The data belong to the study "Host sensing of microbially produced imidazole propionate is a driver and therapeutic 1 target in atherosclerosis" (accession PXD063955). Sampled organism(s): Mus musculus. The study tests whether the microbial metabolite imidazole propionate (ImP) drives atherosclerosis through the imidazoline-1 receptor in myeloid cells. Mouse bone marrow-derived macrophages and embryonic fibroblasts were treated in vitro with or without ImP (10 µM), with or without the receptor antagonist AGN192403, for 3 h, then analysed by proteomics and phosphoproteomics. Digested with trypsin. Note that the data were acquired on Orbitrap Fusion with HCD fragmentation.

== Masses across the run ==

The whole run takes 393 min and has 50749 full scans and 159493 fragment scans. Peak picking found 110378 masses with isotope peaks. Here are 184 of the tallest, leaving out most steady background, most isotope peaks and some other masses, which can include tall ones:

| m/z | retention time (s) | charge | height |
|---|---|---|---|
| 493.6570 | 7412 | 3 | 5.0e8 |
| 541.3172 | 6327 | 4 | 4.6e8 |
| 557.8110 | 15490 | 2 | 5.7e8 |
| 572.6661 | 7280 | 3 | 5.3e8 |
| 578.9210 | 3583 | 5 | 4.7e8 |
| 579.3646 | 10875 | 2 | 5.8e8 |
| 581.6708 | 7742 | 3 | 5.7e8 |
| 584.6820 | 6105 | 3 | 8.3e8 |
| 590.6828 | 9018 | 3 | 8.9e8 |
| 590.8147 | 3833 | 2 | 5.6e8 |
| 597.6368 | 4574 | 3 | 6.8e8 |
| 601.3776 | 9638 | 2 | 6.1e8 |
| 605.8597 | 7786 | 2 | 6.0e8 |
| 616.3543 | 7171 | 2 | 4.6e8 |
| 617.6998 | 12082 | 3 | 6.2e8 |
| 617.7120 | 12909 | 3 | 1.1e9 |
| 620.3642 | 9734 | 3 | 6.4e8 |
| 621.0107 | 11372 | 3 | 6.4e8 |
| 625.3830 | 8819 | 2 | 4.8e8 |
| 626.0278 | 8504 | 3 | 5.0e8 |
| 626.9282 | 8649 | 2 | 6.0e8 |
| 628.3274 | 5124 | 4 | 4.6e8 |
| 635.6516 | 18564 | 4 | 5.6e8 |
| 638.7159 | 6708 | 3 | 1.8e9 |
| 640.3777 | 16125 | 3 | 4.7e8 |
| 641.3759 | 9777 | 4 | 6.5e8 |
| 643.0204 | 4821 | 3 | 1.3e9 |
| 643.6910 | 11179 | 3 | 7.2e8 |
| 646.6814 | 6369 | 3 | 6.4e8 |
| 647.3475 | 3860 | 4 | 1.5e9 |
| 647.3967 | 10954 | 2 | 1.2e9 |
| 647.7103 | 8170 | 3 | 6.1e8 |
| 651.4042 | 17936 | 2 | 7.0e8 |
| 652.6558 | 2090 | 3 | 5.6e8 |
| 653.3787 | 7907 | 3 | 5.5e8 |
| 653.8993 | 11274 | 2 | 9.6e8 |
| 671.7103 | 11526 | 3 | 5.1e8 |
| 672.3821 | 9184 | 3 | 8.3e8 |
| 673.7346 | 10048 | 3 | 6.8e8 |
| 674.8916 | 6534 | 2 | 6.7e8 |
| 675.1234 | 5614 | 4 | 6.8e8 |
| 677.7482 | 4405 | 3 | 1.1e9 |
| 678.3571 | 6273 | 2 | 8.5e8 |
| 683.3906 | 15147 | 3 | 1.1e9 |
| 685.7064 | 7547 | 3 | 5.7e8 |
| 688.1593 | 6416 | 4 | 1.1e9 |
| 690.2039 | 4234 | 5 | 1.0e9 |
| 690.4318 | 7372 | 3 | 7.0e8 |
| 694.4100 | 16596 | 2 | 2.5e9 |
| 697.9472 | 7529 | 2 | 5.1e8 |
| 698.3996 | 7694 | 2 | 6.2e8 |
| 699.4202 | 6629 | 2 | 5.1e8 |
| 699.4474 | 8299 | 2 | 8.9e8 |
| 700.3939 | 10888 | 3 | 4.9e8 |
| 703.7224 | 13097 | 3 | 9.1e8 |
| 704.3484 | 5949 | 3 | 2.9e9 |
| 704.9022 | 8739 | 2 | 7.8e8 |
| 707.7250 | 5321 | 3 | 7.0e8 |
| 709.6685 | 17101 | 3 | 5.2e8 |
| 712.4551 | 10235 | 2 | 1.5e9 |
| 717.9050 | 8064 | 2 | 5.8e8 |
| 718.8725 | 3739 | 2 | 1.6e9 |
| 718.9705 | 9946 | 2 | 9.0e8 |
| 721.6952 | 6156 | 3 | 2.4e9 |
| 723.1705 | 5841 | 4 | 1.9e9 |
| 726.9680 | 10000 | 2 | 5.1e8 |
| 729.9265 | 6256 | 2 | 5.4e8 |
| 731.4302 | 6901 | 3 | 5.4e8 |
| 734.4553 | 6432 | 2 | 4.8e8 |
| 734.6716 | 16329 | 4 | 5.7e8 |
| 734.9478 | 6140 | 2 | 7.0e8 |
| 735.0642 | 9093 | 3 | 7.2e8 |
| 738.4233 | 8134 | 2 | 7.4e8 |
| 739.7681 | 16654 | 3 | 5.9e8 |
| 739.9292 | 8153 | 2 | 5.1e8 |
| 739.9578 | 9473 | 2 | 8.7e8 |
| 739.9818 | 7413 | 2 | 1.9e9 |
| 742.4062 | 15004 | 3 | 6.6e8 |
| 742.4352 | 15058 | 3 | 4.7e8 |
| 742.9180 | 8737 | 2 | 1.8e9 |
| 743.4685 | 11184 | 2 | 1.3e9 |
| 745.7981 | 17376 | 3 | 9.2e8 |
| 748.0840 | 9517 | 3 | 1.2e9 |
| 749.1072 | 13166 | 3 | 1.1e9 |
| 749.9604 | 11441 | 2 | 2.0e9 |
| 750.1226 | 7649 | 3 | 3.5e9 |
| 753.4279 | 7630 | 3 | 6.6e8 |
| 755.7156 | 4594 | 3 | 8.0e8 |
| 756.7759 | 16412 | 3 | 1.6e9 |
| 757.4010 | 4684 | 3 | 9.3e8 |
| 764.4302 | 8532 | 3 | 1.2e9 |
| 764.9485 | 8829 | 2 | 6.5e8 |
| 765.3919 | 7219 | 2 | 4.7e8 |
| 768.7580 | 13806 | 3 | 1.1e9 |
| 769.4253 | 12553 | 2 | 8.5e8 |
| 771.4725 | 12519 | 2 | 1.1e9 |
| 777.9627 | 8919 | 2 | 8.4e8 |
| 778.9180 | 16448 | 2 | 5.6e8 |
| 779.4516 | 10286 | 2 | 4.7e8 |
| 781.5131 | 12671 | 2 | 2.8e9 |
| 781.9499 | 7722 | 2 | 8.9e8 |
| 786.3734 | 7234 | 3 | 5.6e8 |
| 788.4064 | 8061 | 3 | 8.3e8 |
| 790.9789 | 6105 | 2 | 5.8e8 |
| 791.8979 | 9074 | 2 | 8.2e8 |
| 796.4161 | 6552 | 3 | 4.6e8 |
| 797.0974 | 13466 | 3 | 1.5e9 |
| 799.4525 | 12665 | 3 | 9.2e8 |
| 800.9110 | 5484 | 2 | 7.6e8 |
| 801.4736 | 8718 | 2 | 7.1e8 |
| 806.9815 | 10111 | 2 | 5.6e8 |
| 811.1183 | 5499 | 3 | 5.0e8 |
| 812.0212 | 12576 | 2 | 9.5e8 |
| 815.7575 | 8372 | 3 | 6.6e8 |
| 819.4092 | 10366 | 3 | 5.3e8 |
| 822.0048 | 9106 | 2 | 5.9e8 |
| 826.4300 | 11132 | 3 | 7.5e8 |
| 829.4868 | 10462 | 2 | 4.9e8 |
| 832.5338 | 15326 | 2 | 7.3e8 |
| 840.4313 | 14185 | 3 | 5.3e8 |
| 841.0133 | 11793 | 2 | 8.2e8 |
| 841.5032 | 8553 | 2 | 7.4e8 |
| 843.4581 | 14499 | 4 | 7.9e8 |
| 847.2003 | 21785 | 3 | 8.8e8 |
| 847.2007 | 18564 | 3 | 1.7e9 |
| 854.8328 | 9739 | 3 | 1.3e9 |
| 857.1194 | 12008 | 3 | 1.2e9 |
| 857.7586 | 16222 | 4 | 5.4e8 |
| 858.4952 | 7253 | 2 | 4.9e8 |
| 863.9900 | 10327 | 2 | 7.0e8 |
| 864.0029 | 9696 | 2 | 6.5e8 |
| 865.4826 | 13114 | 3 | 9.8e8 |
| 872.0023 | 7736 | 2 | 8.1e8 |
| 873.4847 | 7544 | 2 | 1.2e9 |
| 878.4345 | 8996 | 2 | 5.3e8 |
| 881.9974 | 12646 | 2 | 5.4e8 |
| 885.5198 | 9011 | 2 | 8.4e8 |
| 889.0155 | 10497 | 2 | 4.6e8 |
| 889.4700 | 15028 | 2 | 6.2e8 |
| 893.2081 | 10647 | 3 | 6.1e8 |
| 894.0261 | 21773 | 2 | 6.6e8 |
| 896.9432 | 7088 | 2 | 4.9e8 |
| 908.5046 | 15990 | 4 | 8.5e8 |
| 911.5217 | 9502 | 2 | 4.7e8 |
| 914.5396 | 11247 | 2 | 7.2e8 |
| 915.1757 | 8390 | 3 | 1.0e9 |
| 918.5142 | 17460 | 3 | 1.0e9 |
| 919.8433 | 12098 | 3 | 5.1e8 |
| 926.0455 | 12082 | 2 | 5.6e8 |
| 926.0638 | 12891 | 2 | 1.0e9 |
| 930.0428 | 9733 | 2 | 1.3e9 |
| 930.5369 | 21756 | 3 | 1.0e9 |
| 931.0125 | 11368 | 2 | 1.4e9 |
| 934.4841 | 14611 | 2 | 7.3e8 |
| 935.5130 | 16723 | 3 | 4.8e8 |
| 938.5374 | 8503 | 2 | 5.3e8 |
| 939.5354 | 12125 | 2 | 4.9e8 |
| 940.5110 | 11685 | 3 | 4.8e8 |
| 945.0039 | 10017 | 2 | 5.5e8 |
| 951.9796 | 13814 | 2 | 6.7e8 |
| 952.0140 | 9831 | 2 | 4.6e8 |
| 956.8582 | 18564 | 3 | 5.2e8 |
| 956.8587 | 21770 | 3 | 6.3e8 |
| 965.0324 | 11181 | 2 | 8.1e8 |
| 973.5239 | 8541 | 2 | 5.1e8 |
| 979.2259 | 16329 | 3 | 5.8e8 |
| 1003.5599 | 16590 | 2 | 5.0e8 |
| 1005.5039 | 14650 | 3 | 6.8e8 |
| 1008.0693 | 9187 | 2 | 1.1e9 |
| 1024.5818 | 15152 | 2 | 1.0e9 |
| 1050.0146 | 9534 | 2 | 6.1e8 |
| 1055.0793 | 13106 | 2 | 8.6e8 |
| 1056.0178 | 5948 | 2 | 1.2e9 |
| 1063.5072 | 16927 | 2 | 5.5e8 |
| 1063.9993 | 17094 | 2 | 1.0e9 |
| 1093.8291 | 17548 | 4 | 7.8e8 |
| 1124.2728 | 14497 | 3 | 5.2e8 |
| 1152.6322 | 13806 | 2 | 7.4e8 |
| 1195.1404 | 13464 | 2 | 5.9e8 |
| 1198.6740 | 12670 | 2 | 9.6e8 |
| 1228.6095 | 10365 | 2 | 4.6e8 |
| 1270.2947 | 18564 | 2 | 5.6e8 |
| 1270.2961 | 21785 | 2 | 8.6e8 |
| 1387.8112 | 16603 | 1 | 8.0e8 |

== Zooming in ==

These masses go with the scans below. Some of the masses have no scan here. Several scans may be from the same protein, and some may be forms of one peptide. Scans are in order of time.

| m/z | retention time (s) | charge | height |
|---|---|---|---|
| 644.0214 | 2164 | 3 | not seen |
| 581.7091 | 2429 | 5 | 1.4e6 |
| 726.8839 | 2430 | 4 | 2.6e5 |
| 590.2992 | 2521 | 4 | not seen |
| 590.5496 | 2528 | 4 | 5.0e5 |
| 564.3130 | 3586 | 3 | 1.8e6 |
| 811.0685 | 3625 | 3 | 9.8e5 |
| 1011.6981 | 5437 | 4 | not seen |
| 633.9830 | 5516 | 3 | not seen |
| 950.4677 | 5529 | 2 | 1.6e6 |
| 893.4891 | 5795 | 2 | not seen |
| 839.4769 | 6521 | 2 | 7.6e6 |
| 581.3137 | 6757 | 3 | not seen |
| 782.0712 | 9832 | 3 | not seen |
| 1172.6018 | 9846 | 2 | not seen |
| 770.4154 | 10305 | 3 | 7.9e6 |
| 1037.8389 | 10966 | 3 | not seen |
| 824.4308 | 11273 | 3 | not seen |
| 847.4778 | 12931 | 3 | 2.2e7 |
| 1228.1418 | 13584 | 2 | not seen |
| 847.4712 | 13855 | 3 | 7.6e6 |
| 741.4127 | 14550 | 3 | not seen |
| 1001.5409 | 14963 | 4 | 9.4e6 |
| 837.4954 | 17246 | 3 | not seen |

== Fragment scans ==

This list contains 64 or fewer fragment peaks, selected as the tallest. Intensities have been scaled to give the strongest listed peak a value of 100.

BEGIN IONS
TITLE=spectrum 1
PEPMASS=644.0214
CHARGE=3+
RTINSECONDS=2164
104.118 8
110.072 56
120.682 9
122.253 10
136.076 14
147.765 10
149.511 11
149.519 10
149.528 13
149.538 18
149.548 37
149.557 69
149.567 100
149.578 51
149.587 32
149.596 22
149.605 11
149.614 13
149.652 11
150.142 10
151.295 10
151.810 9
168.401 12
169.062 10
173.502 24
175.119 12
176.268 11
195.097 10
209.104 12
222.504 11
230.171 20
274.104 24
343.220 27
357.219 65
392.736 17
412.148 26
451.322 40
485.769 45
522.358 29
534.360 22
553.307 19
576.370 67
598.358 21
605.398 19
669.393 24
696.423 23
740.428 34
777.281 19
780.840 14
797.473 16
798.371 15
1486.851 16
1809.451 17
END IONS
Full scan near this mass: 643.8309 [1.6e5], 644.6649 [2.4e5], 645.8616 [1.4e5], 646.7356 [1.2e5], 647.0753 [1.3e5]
Peak annotations:
451.322 → y1
522.358 → y2
696.423 → y4
797.473 → y5
576.370 → b3
357.219 → b4++
392.736 → b5++
485.769 → b7++
110.072 → imm. H
136.076 → imm. Y
Peptide call: [TMTpro]-VTAHAEGYTSSAK[TMTpro]
Reliability: 99%
From: Adipocyte enhancer-binding protein 1 (Aebp1, Q640N1)

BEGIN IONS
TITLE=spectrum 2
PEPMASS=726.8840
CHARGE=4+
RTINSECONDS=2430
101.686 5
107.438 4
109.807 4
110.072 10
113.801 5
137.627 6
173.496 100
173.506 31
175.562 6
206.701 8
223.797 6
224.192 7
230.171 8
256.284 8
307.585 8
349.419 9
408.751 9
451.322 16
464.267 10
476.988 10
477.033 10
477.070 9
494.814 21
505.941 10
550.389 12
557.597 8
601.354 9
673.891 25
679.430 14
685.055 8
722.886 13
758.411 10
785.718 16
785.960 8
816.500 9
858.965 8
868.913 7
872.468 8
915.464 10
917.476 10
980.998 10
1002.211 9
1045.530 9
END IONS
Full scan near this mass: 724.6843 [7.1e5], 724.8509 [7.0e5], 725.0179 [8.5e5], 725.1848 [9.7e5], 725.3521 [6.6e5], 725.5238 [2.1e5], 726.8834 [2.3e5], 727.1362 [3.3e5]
Peak annotations:
451.322 → y1
550.389 → y2
679.430 → y3
816.500 → y4
408.751 → y4++
494.814 → b3++
722.886 → b7++
758.411 → b8++
505.941 → b8+++
872.468 → b10++
785.718 → b15+++
464.267 → y5-H2O++
110.072 → imm. H
Peptide call: [TMTpro]-NK[TMTpro]HPDEDAVESEEHEVK[TMTpro]
Reliability: 99%
From: Serine/threonine-protein phosphatase 4 regulatory subunit 2 (Ppp4r2, Q0VGB7)

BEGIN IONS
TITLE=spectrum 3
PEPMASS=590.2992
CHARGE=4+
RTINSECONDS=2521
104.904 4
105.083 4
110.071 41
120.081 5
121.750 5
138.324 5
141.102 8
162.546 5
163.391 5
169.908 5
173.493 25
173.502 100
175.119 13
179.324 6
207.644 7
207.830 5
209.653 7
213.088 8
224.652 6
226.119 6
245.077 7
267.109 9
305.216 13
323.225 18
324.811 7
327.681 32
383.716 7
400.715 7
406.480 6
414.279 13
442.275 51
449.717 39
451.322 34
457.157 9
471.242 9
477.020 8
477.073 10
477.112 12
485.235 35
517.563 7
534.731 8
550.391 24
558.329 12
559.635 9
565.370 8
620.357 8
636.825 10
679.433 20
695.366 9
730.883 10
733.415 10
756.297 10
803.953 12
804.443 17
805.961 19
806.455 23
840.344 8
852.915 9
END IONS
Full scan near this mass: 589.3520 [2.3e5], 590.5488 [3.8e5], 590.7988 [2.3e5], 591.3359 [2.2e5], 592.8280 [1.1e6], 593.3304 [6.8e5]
Relative to scan 2, this peptide measures about 546.34 Da lighter. The peaks in common include that scan's y1, y2 and y3. Moved by the same mass, divided by the ion's charge: scan 2's b7++ to 449.717 (b5++ here), b8++ to 485.235 (b6++ here).
Peak annotations:
451.322 → y1
550.391 → y2
679.433 → y3
695.366 → y9++
730.883 → y10++
852.915 → y12++
442.275 → b1
327.681 → b3++
449.717 → b5++
485.235 → b6++
636.825 → y8-H2O++
414.279 → a1
457.157 → PDED internal
110.071 → imm. H
305.216 → intact tag
Peptide call: [TMTpro]-HPDEDAVESEEHEVK[TMTpro]
Reliability: 99%
From: Serine/threonine-protein phosphatase 4 regulatory subunit 2 (Ppp4r2, Q0VGB7)

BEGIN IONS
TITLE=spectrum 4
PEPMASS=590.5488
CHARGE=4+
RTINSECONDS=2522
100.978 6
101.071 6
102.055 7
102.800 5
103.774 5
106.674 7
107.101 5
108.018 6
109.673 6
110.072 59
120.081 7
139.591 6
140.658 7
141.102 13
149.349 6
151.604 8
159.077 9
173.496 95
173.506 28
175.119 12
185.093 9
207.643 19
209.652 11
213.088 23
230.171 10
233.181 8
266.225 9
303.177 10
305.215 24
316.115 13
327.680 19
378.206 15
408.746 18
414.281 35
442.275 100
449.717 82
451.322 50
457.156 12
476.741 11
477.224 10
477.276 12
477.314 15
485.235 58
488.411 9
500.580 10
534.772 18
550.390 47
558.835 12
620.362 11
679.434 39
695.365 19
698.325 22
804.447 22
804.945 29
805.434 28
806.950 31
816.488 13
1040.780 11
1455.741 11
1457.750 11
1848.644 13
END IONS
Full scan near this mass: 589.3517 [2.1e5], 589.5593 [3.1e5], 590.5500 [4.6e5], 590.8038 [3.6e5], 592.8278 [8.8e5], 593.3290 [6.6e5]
Peak annotations:
451.322 → y1
550.390 → y2
679.434 → y3
816.488 → y4
408.746 → y4++
695.365 → y9++
442.275 → b1
327.680 → b3++
449.717 → b5++
485.235 → b6++
534.772 → b7++
698.325 → b10-H2O++
414.281 → a1
185.093 → PD-CO internal
213.088 → PD internal
316.115 → EDA internal
457.156 → PDED internal
102.055 → imm. E
110.072 → imm. H
305.215 → intact tag
Peptide call: [TMTpro]-HPDEDAVESEEHEVK[TMTpro] at M+1
Reliability: 99%
From: Serine/threonine-protein phosphatase 4 regulatory subunit 2 (Ppp4r2, Q0VGB7)

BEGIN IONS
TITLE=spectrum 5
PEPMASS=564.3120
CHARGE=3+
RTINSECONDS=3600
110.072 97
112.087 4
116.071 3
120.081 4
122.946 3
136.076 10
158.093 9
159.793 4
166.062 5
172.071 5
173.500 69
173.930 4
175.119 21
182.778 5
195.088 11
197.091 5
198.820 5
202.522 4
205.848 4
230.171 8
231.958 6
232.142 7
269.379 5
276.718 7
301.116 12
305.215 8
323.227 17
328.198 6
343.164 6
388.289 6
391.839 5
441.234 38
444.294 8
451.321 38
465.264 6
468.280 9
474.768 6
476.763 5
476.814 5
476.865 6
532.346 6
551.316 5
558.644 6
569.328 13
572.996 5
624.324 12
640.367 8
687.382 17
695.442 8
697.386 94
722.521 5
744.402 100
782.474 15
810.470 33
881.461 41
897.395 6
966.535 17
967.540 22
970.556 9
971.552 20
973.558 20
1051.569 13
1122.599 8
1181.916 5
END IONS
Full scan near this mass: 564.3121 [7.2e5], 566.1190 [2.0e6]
Peak annotations:
175.119 → y1
232.142 → y2
444.294 → y4
687.382 → y6
744.402 → y7
881.461 → y8
441.234 → y8++
1051.569 → y10
1122.599 → y11
468.280 → b1
569.328 → b2
640.367 → b3
697.386 → b4
810.470 → b5
624.324 → b9++
158.093 → y1-NH3
328.198 → y3-NH3
551.316 → b2-H2O
465.264 → b6-H2O++
782.474 → a5
172.071 → GN internal
195.088 → HG internal
301.116 → GNE internal
343.164 → NEV internal
110.072 → imm. H
112.087 → imm. R-NH3
136.076 → imm. Y
305.215 → intact tag
Peptide call: [TMTpro]-YTAGIHGNEVLGR
Reliability: 99%
From: Adipocyte enhancer-binding protein 1 (Aebp1, Q640N1)

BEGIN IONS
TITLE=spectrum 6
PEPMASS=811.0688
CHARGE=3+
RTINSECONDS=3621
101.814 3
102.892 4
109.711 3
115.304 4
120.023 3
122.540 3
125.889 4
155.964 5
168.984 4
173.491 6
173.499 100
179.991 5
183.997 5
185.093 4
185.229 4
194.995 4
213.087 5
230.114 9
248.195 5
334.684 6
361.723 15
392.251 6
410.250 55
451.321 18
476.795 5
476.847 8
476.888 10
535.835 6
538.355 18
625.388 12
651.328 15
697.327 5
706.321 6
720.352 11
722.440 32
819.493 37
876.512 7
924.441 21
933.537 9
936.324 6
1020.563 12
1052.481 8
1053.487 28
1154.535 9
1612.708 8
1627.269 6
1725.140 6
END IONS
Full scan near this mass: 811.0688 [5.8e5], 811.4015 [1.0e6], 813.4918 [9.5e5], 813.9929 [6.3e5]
Peak annotations:
451.321 → y1
538.355 → y2
625.388 → y3
722.440 → y4
361.723 → y4++
819.493 → y5
410.250 → y5++
876.512 → y6
933.537 → y7
1020.563 → y8
392.251 → b1
651.328 → b4
924.441 → b6
1053.487 → b7
1154.535 → b8
1612.708 → b13
185.093 → PS internal
230.114 → TQ internal
Peptide call: [TMTpro]-SGSDC[Carbamidomethyl]LETQESGGPPSSK[TMTpro]
Reliability: 99%
From: Serine/threonine-protein phosphatase 4 regulatory subunit 2 (Ppp4r2, Q0VGB7)

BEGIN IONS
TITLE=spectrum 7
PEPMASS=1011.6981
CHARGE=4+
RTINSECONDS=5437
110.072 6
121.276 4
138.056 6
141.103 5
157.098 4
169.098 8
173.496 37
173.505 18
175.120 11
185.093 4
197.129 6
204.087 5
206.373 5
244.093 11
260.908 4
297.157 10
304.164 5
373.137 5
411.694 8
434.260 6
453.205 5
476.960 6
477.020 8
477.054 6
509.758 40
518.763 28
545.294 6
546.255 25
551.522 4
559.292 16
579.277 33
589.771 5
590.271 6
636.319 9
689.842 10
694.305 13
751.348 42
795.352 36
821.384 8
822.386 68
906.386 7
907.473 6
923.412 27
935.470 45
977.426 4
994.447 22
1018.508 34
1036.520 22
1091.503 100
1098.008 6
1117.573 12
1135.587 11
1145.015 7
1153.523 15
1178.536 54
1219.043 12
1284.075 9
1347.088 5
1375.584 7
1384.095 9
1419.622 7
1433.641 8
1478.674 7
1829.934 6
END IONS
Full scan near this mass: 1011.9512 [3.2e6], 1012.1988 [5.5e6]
Peak annotations:
175.120 → y1
304.164 → y2
579.277 → y5
694.305 → y6
795.352 → y7
923.412 → y8
994.447 → y9
1091.503 → y10
546.255 → y10++
1178.536 → y11
589.771 → y11++
1478.674 → y15
434.260 → b1
636.319 → b3
751.348 → b4
822.386 → b5
935.470 → b6
1036.520 → b7
1135.587 → b8
1153.523 → b18++
1219.043 → b19++
1384.095 → b23++
1433.641 → b24++
906.386 → y8-NH3
453.205 → y8-H2O++
977.426 → y9-NH3
1018.508 → b7-H2O
1117.573 → b8-H2O
1145.015 → b18-NH3++
1347.088 → b22-NH3++
1375.584 → b23-NH3++
907.473 → a6
141.103 → PA-CO internal
157.098 → GV internal
169.098 → PA internal
185.093 → SP internal
244.093 → NE internal
297.157 → PAQ internal
373.137 → NEE internal
110.072 → imm. H
590.271 → y11++ isotope
Peptide call: [TMTpro]-ESDDALTVNEETSEESHQMEGSGVSPAQTDSTSER
Reliability: 99%
From: Serine/threonine-protein phosphatase 4 regulatory subunit 2 (Ppp4r2, Q0VGB7)

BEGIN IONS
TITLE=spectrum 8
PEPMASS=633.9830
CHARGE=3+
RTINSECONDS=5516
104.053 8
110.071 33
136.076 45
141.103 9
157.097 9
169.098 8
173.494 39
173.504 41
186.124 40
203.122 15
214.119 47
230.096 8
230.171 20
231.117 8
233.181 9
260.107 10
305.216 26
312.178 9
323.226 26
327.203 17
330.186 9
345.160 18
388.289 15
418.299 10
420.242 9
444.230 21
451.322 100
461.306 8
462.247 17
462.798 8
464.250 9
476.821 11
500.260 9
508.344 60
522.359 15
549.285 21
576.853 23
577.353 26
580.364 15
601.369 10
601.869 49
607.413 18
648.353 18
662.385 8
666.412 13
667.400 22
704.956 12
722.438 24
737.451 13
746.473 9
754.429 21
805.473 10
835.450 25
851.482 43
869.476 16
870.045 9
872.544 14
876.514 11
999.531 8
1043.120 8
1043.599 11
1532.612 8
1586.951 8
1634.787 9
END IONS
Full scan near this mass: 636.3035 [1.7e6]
Peak annotations:
451.322 → y1
580.364 → y2
667.400 → y3
754.429 → y4
851.482 → y5
214.119 → b2
345.160 → b3
444.230 → b4
186.124 → a2
330.186 → VMV internal
104.053 → imm. M
305.216 → intact tag
Peptide call: NVMVVSC[Carbamidomethyl]VC[Carbamidomethyl]PSSEK[TMTpro]
Reliability: 99%
From: Serine/threonine-protein phosphatase 4 regulatory subunit 2 (Ppp4r2, Q0VGB7)

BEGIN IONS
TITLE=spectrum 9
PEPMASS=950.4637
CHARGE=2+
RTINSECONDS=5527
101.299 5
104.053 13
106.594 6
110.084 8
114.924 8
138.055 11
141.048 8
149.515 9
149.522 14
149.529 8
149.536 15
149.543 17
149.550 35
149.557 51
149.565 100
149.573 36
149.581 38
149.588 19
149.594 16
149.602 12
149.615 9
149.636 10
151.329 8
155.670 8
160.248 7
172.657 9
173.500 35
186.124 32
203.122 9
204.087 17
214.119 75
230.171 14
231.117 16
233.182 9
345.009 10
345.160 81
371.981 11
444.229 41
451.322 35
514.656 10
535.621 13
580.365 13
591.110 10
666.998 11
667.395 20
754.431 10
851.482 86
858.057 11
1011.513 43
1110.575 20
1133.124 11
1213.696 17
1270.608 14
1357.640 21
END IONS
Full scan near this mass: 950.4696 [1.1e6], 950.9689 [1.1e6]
The same neutral mass as scan 8, at another charge and at about the same time. The peaks in common include scan 8's b2, b3, b4, y1, y2, y3, y4 and y5.
Peak annotations:
451.322 → y1
580.365 → y2
667.395 → y3
754.431 → y4
851.482 → y5
1011.513 → y6
1110.575 → y7
1270.608 → y8
1357.640 → y9
214.119 → b2
345.160 → b3
444.229 → b4
186.124 → a2
203.122 → VM-CO internal
231.117 → VM internal
104.053 → imm. M
Peptide call: NVMVVSC[Carbamidomethyl]VC[Carbamidomethyl]PSSEK[TMTpro]
Reliability: 99%
From: Serine/threonine-protein phosphatase 4 regulatory subunit 2 (Ppp4r2, Q0VGB7)

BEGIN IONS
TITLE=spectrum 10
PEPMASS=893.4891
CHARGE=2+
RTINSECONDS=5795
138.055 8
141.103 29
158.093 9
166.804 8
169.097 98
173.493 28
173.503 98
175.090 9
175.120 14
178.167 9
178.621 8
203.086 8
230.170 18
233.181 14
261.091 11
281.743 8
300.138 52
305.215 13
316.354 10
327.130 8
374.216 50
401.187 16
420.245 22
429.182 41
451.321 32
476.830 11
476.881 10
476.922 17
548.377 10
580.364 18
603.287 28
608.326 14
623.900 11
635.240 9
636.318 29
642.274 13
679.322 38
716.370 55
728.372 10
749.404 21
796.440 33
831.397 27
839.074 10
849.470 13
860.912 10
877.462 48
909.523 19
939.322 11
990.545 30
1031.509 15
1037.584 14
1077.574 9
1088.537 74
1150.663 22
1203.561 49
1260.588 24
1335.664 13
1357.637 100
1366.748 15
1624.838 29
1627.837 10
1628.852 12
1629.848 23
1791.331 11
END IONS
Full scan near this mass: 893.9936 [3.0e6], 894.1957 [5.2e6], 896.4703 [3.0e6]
Peak annotations:
451.321 → y1
580.364 → y2
796.440 → y4
909.523 → y5
1037.584 → y6
1150.663 → y7
1366.748 → y9
420.245 → b1
636.318 → b3
749.404 → b4
877.462 → b5
990.545 → b6
1077.574 → b7
1335.664 → b9
608.326 → a3
849.470 → a5
305.215 → intact tag
Peptide call: [TMTpro]-DSELQLSEEK[TMTpro]
Reliability: 99%
From: Serine/threonine-protein phosphatase 4 regulatory subunit 2 (Ppp4r2, Q0VGB7)

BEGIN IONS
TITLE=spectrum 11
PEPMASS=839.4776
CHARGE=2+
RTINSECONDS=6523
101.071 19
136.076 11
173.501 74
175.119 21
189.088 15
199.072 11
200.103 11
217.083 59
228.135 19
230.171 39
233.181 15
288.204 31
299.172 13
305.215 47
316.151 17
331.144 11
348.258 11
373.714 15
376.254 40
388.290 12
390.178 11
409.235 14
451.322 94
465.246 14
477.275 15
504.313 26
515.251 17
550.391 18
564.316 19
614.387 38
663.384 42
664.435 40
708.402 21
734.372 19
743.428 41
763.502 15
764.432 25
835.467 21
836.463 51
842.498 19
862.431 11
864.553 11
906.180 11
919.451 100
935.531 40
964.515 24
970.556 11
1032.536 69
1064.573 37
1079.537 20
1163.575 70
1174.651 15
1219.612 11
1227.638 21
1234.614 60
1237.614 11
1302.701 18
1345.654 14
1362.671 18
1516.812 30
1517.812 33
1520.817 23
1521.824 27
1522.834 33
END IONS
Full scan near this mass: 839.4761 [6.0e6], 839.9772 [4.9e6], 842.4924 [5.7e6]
Peak annotations:
451.322 → y1
614.387 → y2
743.428 → y3
842.498 → y4
970.556 → y5
1174.651 → y7
1302.701 → y8
376.254 → b1
504.313 → b2
708.402 → b4
836.463 → b5
935.531 → b6
1064.573 → b7
1227.638 → b8
348.258 → a1
101.071 → imm. Q
136.076 → imm. Y
305.215 → intact tag
Peptide call: [TMTpro]-AQGFQVEYK[TMTpro]
Reliability: 99%
From: Double-stranded RNA-binding protein Staufen homolog 1 (Stau1, Q9Z108)
Probably mixed in: [TMTpro]-C[Carbamidomethyl]VVTAEDGTQSEATVNVK[TMTpro] (3+), giving y2 550.391, b2 564.316, b3 663.384, y3 664.435, y4 763.502, b4 764.432, b5 835.467, y5 864.553, b6 964.515, b7 1079.537, b9 1237.614

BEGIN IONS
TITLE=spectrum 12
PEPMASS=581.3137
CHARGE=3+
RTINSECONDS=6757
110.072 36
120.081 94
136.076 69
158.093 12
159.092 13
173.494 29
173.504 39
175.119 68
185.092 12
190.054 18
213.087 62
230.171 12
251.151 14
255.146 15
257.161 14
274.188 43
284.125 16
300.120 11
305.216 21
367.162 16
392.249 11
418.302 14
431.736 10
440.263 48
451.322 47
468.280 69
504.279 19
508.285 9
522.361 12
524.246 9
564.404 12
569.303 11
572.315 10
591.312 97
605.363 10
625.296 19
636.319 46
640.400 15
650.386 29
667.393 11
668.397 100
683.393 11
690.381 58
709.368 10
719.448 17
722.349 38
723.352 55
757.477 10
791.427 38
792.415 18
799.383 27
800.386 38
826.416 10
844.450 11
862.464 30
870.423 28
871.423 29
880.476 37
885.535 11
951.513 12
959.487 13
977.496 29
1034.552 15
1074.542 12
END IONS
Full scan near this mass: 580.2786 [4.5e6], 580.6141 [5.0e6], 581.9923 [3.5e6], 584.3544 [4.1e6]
Peak annotations:
175.119 → y1
274.188 → y2
504.279 → y4
591.312 → y5
690.381 → y6
791.427 → y7
862.464 → y8
431.736 → y8++
977.496 → y9
1074.542 → y10
468.280 → b1
668.397 → b3
880.476 → b5
951.513 → b6
158.093 → y1-NH3
257.161 → y2-NH3
844.450 → y8-H2O
959.487 → y9-H2O
650.386 → b3-H2O
1034.552 → b7-H2O
640.400 → a3
185.092 → SP internal
213.087 → PD internal
284.125 → PDA internal
300.120 → SPD internal
136.076 → imm. Y
305.216 → intact tag
Peptide call: [TMTpro]-YLSPDATVSTEVR
Reliability: 99%
From: Adipocyte enhancer-binding protein 1 (Aebp1, Q640N1)

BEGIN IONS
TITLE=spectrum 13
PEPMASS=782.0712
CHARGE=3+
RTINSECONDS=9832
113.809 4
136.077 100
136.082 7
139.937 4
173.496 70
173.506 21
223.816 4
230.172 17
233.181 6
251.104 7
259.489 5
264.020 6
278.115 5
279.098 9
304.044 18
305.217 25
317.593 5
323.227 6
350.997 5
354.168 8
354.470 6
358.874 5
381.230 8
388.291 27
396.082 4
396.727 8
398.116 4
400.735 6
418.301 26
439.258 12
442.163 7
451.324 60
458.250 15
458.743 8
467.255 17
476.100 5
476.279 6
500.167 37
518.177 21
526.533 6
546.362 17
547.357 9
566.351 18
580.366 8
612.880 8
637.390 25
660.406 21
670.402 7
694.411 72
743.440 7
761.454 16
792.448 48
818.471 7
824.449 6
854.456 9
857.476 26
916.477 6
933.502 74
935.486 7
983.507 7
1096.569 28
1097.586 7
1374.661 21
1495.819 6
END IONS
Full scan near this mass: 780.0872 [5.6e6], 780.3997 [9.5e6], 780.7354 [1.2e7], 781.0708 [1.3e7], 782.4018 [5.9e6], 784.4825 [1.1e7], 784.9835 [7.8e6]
Peak annotations:
451.324 → y1
580.366 → y2
637.390 → y3
694.411 → y4
857.476 → y5
418.301 → b1
546.362 → b2
660.406 → b3
761.454 → b4
818.471 → b5
933.502 → b6
1096.569 → b7
1374.661 → b9
743.440 → b4-H2O
916.477 → b6-NH3
251.104 → DY-CO internal
278.115 → YGG internal
279.098 → DY internal
442.163 → DYY internal
136.077 → imm. Y
305.217 → intact tag
Peptide call: [TMTpro]-IQNTGDYYDLYGGEK[TMTpro]
Reliability: 99%
From: Tyrosine-protein phosphatase non-receptor type 11 (Ptpn11, P35235)

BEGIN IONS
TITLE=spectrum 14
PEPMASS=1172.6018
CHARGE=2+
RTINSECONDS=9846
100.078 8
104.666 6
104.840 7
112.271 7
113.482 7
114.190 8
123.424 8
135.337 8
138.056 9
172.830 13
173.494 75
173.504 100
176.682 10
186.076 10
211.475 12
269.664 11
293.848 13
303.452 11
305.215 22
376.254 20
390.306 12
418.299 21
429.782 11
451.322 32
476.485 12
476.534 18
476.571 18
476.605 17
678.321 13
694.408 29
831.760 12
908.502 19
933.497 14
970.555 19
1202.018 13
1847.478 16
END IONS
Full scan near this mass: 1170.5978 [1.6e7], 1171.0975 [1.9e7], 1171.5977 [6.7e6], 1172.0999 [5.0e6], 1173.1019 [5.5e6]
The same neutral mass as scan 13, at another charge and at about the same time. The peaks in common include scan 13's b1, b6, y1 and y4.
Peak annotations:
451.322 → y1
694.408 → y4
970.555 → y6
418.299 → b1
933.497 → b6
390.306 → a1
305.215 → intact tag
Peptide call: [TMTpro]-IQNTGDYYDLYGGEK[TMTpro]
Reliability: 90%
From: Tyrosine-protein phosphatase non-receptor type 11 (Ptpn11, P35235)

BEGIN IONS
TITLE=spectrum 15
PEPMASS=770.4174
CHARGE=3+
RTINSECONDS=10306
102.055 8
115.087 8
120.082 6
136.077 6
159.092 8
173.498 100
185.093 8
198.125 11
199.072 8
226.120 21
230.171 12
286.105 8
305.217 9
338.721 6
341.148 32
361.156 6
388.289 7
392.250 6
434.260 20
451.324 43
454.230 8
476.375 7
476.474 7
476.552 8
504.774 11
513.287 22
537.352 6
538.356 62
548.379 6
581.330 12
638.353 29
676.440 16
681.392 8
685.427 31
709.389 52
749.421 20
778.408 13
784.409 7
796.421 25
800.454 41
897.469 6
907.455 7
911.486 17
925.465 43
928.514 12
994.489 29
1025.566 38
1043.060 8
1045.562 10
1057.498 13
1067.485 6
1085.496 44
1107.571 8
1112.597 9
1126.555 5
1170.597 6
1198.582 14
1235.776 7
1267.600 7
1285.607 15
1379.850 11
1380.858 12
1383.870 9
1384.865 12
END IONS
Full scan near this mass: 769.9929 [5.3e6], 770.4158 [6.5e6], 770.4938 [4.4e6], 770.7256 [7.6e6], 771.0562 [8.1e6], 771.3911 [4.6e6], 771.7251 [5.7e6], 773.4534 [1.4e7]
Peak annotations: no assignments
Peptide call: unidentified
Some peaks fit a peptide that may have been co-isolated: [TMTpro]-EFGASEC[Carbamidomethyl]ISPQDFSK[TMTpro] (3+), giving b4 709.389, b5 796.421, y6 1025.566, b7 1085.496, y7 1112.597, b9 1285.607

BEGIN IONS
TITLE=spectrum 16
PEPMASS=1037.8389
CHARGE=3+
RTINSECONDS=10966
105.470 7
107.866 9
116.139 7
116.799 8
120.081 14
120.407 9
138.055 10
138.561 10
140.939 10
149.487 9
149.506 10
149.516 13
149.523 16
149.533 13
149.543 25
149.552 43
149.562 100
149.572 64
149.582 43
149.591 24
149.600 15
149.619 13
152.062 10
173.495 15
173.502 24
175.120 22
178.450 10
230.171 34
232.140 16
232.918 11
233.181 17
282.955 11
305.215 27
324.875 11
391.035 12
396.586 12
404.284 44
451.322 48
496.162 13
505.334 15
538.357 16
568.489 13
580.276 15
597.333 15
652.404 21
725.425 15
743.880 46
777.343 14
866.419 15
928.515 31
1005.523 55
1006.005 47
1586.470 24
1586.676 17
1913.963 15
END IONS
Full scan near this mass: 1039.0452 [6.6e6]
Peak annotations:
175.120 → y1
580.276 → y4
743.880 → y10++
404.284 → b1
505.334 → b2
652.404 → b3
928.515 → b5
120.081 → imm. F
305.215 → intact tag
Peptide call: [TMTpro]-VTFFEPSPGDEN[Deamidated]GTSNK[TMTpro]DEEFR
Reliability: 80%
From: Double-stranded RNA-binding protein Staufen homolog 1 (Stau1, Q9Z108), if the peptide is right

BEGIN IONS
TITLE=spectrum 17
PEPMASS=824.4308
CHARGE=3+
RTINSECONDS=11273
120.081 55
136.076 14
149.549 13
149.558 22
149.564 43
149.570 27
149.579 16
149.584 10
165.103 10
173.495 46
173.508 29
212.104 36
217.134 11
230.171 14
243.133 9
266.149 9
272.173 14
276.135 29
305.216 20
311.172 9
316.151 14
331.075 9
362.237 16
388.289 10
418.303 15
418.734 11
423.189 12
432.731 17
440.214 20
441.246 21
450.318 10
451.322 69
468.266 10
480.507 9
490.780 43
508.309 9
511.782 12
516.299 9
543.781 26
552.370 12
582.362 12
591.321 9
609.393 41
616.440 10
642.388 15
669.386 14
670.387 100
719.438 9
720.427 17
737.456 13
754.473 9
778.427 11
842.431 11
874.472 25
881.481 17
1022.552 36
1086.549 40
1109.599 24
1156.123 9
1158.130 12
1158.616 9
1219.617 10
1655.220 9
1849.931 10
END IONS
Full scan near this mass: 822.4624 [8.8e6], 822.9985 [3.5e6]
Peak annotations:
451.322 → y1
842.431 → y4
1086.549 → y6
543.781 → y6++
362.237 → b1
670.387 → b4
881.481 → b6
1109.599 → b8
778.427 → y4-CH4SO
1022.552 → y6-CH4SO
511.782 → y6-CH4SO++
591.321 → y7-H2O++
642.388 → a4
311.172 → PNV internal
440.214 → PNVE internal
120.081 → imm. F
136.076 → imm. Y
305.216 → intact tag
Peptide call: [TMTpro]-GPPNPNVEYIPFDEM[Oxidation]K[TMTpro]
Reliability: 90%
From: Serine/threonine-protein phosphatase 4 regulatory subunit 2 (Ppp4r2, Q0VGB7)

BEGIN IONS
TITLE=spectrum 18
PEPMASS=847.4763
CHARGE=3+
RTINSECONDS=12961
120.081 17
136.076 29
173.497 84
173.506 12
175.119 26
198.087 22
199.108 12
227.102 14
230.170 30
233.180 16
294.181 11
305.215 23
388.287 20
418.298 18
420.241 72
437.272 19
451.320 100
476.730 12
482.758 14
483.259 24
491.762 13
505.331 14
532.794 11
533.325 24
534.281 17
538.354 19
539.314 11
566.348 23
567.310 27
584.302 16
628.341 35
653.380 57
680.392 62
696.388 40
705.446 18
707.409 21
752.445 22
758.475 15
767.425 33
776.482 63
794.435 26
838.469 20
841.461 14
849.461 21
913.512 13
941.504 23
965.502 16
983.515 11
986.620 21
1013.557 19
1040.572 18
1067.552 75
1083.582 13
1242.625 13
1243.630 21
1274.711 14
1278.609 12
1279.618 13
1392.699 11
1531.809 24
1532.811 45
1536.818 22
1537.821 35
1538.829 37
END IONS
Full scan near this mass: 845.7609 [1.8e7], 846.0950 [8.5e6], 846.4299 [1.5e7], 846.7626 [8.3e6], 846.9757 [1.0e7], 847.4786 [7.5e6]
Peak annotations:
451.320 → y1
538.354 → y2
653.380 → y3
841.461 → y5
1067.552 → y7
534.281 → y7++
418.298 → b1
505.331 → b2
705.446 → b4
776.482 → b5
986.620 → b7
758.475 → b5-H2O
584.302 → PLTTNG internal
305.215 → intact tag
Peptide call: [TMTpro]-LSLSAPLTTNGLPESTDSK[TMTpro] at M+1
Reliability: 98%
From: Serine/threonine-protein phosphatase 4 regulatory subunit 2 (Ppp4r2, Q0VGB7)

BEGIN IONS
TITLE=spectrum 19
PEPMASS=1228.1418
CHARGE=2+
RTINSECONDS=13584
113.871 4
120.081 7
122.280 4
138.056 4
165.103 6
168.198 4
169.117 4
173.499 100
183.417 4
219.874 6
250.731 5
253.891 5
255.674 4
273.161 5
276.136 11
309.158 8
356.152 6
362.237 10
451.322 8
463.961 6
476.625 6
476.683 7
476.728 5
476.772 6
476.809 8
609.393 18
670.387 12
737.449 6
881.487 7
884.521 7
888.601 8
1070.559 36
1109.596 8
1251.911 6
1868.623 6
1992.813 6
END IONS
Against scan 17, this peptide measures about 16.00 Da lighter. Shared peaks include scan 17's b1, b4, b6, b8 and y1. Moved by the same mass: scan 17's y6 to 1070.559.
Peak annotations:
451.322 → y1
1070.559 → y6
362.237 → b1
670.387 → b4
881.487 → b6
1109.596 → b8
309.158 → PPN internal
120.081 → imm. F
Peptide call: [TMTpro]-GPPNPNVEYIPFDEMK[TMTpro]
Reliability: 90%
From: Serine/threonine-protein phosphatase 4 regulatory subunit 2 (Ppp4r2, Q0VGB7)

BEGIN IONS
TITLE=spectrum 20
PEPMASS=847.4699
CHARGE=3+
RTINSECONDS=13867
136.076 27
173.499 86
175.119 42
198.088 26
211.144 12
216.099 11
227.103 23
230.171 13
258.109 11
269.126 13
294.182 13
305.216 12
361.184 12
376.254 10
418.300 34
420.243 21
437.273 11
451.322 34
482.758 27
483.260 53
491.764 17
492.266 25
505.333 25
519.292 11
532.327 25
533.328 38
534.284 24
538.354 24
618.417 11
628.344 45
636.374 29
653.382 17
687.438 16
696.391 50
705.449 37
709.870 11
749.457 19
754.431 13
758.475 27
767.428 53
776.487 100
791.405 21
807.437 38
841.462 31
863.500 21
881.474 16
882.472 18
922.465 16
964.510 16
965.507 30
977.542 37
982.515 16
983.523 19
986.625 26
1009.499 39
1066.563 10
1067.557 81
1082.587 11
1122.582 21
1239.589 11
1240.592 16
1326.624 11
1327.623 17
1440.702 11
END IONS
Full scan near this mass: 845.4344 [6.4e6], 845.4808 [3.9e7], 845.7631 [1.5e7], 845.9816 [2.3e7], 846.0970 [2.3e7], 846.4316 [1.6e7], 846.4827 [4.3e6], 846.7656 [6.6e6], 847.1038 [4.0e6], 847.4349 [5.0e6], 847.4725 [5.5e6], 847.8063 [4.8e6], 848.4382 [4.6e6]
Peak annotations:
451.322 → y1
538.354 → y2
653.382 → y3
754.431 → y4
841.462 → y5
1067.557 → y7
534.284 → y7++
418.300 → b1
505.333 → b2
618.417 → b3
705.449 → b4
776.487 → b5
986.625 → b7
687.438 → b4-H2O
758.475 → b5-H2O
305.216 → intact tag
Peptide call: [TMTpro]-LSLSAPLTTN[Deamidated]GLPESTDSK[TMTpro]
Reliability: 85%
From: Serine/threonine-protein phosphatase 4 regulatory subunit 2 (Ppp4r2, Q0VGB7)

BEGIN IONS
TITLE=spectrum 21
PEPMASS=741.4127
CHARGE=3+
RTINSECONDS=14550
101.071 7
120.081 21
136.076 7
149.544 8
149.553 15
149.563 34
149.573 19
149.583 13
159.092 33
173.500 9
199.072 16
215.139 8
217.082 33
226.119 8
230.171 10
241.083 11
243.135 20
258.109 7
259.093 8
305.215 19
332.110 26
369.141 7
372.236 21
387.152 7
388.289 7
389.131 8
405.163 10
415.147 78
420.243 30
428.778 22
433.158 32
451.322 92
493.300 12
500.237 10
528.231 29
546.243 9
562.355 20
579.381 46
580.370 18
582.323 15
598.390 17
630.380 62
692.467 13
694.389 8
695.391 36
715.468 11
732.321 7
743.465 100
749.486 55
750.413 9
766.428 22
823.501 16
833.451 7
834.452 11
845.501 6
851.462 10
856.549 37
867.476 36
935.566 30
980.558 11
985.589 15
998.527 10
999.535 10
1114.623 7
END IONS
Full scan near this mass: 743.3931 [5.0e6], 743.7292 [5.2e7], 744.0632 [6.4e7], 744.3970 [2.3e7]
Peak annotations:
451.322 → y1
580.370 → y2
695.391 → y3
766.428 → y4
867.476 → y5
980.558 → y6
420.243 → b1
630.380 → b3
743.465 → b4
856.549 → b5
985.589 → b6
562.355 → y2-H2O
715.468 → a4
369.141 → EEQ-H2O internal
387.152 → EEQ internal
500.237 → LEEQ internal
101.071 → imm. Q
305.215 → intact tag
Peptide call: [TMTpro]-DPLILEEQLTADEK[TMTpro]
Reliability: 90%
From: Glutaryl-CoA dehydrogenase, mitochondrial (Gcdh, Q60759)

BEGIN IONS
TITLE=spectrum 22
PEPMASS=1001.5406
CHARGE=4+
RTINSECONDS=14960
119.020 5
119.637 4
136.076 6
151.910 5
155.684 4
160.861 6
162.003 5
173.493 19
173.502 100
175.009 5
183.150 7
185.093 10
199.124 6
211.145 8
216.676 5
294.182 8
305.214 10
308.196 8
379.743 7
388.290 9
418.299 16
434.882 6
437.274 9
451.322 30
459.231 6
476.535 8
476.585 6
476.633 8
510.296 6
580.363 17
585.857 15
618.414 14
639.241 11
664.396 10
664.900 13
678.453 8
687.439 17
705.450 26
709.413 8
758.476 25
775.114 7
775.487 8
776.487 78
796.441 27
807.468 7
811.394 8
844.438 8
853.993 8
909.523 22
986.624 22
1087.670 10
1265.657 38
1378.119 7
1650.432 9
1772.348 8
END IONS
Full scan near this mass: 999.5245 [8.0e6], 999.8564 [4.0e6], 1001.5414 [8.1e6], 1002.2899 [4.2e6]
Relative to scan 20, the neutral mass is about 1462.75 Da heavier. Recurring here: scan 20's b1, b3, b4, b5, b7 and y1. Shifted by that mass, divided by the ion's charge: that scan's y7++ to 1265.657 (y17++ here).
Peak annotations:
451.322 → y1
580.363 → y2
709.413 → y3
796.441 → y4
909.523 → y5
1265.657 → y17++
418.299 → b1
618.414 → b3
705.450 → b4
776.487 → b5
986.624 → b7
1087.670 → b8
687.439 → b4-H2O
758.476 → b5-H2O
183.150 → PL-CO internal
211.145 → PL internal
305.214 → intact tag
Peptide call: [TMTpro]-LSLSAPLTTN[Deamidated]GLPESTDSK[TMTpro]DSELQLSEEK[TMTpro]
Reliability: 85%
From: Serine/threonine-protein phosphatase 4 regulatory subunit 2 (Ppp4r2, Q0VGB7)

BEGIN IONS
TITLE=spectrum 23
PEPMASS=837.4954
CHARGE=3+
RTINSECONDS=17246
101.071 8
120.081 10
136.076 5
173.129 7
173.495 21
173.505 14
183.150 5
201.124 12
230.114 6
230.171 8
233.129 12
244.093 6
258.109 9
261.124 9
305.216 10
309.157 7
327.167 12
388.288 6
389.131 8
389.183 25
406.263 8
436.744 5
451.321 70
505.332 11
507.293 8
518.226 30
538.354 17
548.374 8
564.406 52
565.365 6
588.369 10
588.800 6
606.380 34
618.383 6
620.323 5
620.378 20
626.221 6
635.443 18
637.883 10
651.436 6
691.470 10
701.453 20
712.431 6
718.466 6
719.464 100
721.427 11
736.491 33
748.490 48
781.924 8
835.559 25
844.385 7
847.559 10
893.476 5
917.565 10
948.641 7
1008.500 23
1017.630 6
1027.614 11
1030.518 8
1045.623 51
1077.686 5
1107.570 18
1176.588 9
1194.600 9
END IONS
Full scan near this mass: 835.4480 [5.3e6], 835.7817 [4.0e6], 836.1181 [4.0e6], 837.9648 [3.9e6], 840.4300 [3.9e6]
Peak annotations:
451.321 → y1
564.406 → y2
635.443 → y3
736.491 → y4
835.559 → y5
948.641 → y6
1077.686 → y7
406.263 → b1
505.332 → b2
606.380 → b3
719.464 → b4
917.565 → b6
1045.623 → b7
588.369 → b3-H2O
701.453 → b4-H2O
1027.614 → b7-H2O
691.470 → a4
1017.630 → a7
173.129 → VT-CO internal
201.124 → VT internal
230.114 → TQ internal
233.129 → PY-CO internal
258.109 → QE internal
261.124 → PY internal
309.157 → PTQ-H2O internal
327.167 → PTQ internal
389.183 → QPY internal
518.226 → PYQE internal
101.071 → imm. Q
136.076 → imm. Y
305.216 → intact tag
Peptide call: [TMTpro]-TVTIPTQPYQEIVTALK[TMTpro]
Reliability: 99%
From: Wings apart-like protein homolog (Wapl, Q65Z40)

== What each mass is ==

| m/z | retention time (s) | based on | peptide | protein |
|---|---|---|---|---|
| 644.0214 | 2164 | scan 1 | [TMTpro]-VTAHAEGYTSSAK[TMTpro] | Aebp1 |
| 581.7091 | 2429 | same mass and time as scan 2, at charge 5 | [TMTpro]-NK[TMTpro]HPDEDAVESEEHEVK[TMTpro] | Ppp4r2 |
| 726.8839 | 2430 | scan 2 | [TMTpro]-NK[TMTpro]HPDEDAVESEEHEVK[TMTpro] | Ppp4r2 |
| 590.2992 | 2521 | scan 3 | [TMTpro]-HPDEDAVESEEHEVK[TMTpro] | Ppp4r2 |
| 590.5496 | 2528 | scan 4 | [TMTpro]-HPDEDAVESEEHEVK[TMTpro] at M+1 | Ppp4r2 |
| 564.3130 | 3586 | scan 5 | [TMTpro]-YTAGIHGNEVLGR | Aebp1 |
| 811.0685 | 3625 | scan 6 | [TMTpro]-SGSDC[Carbamidomethyl]LETQESGGPPSSK[TMTpro] | Ppp4r2 |
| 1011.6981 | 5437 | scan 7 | [TMTpro]-ESDDALTVNEETSEESHQMEGSGVSPAQTDSTSER | Ppp4r2 |
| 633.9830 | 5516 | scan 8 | NVMVVSC[Carbamidomethyl]VC[Carbamidomethyl]PSSEK[TMTpro] | Ppp4r2 |
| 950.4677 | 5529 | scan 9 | NVMVVSC[Carbamidomethyl]VC[Carbamidomethyl]PSSEK[TMTpro] | Ppp4r2 |
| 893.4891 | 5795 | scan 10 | [TMTpro]-DSELQLSEEK[TMTpro] | Ppp4r2 |
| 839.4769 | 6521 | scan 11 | [TMTpro]-AQGFQVEYK[TMTpro] | Stau1 |
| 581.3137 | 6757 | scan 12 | [TMTpro]-YLSPDATVSTEVR | Aebp1 |
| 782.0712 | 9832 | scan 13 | [TMTpro]-IQNTGDYYDLYGGEK[TMTpro] | Ptpn11 |
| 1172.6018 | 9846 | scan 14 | [TMTpro]-IQNTGDYYDLYGGEK[TMTpro] | Ptpn11 |
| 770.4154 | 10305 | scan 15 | not assigned | - |
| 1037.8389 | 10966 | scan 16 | [TMTpro]-VTFFEPSPGDEN[Deamidated]GTSNK[TMTpro]DEEFR (uncertain) | Stau1, if the peptide is right |
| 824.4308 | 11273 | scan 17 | [TMTpro]-GPPNPNVEYIPFDEM[Oxidation]K[TMTpro] | Ppp4r2 |
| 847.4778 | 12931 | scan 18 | [TMTpro]-LSLSAPLTTNGLPESTDSK[TMTpro] at M+1 | Ppp4r2 |
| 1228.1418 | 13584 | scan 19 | [TMTpro]-GPPNPNVEYIPFDEMK[TMTpro] | Ppp4r2 |
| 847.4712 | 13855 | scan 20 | [TMTpro]-LSLSAPLTTN[Deamidated]GLPESTDSK[TMTpro] | Ppp4r2 |
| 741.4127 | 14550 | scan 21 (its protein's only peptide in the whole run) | [TMTpro]-DPLILEEQLTADEK[TMTpro] | Gcdh (rests on one peptide) |
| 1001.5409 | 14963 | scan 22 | [TMTpro]-LSLSAPLTTN[Deamidated]GLPESTDSK[TMTpro]DSELQLSEEK[TMTpro] | Ppp4r2 |
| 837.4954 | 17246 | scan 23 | [TMTpro]-TVTIPTQPYQEIVTALK[TMTpro] | Wapl |

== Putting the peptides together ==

- Scans 1, 5 and 12: 3 peptides of Adipocyte enhancer-binding protein 1 (Aebp1, Q640N1). These scans cover residues 611-623, 724-736 and 944-956 of its 1128 residues.
- Scans 2, 3, 4, 6, 7, 8, 9, 10, 17, 18, 19, 20 and 22: 9 peptides of Serine/threonine-protein phosphatase 4 regulatory subunit 2 (Ppp4r2, Q0VGB7). These scans cover residues 69-84, 128-141, 182-210, 230-246, 330-364 and 373-390 of its 417 residues.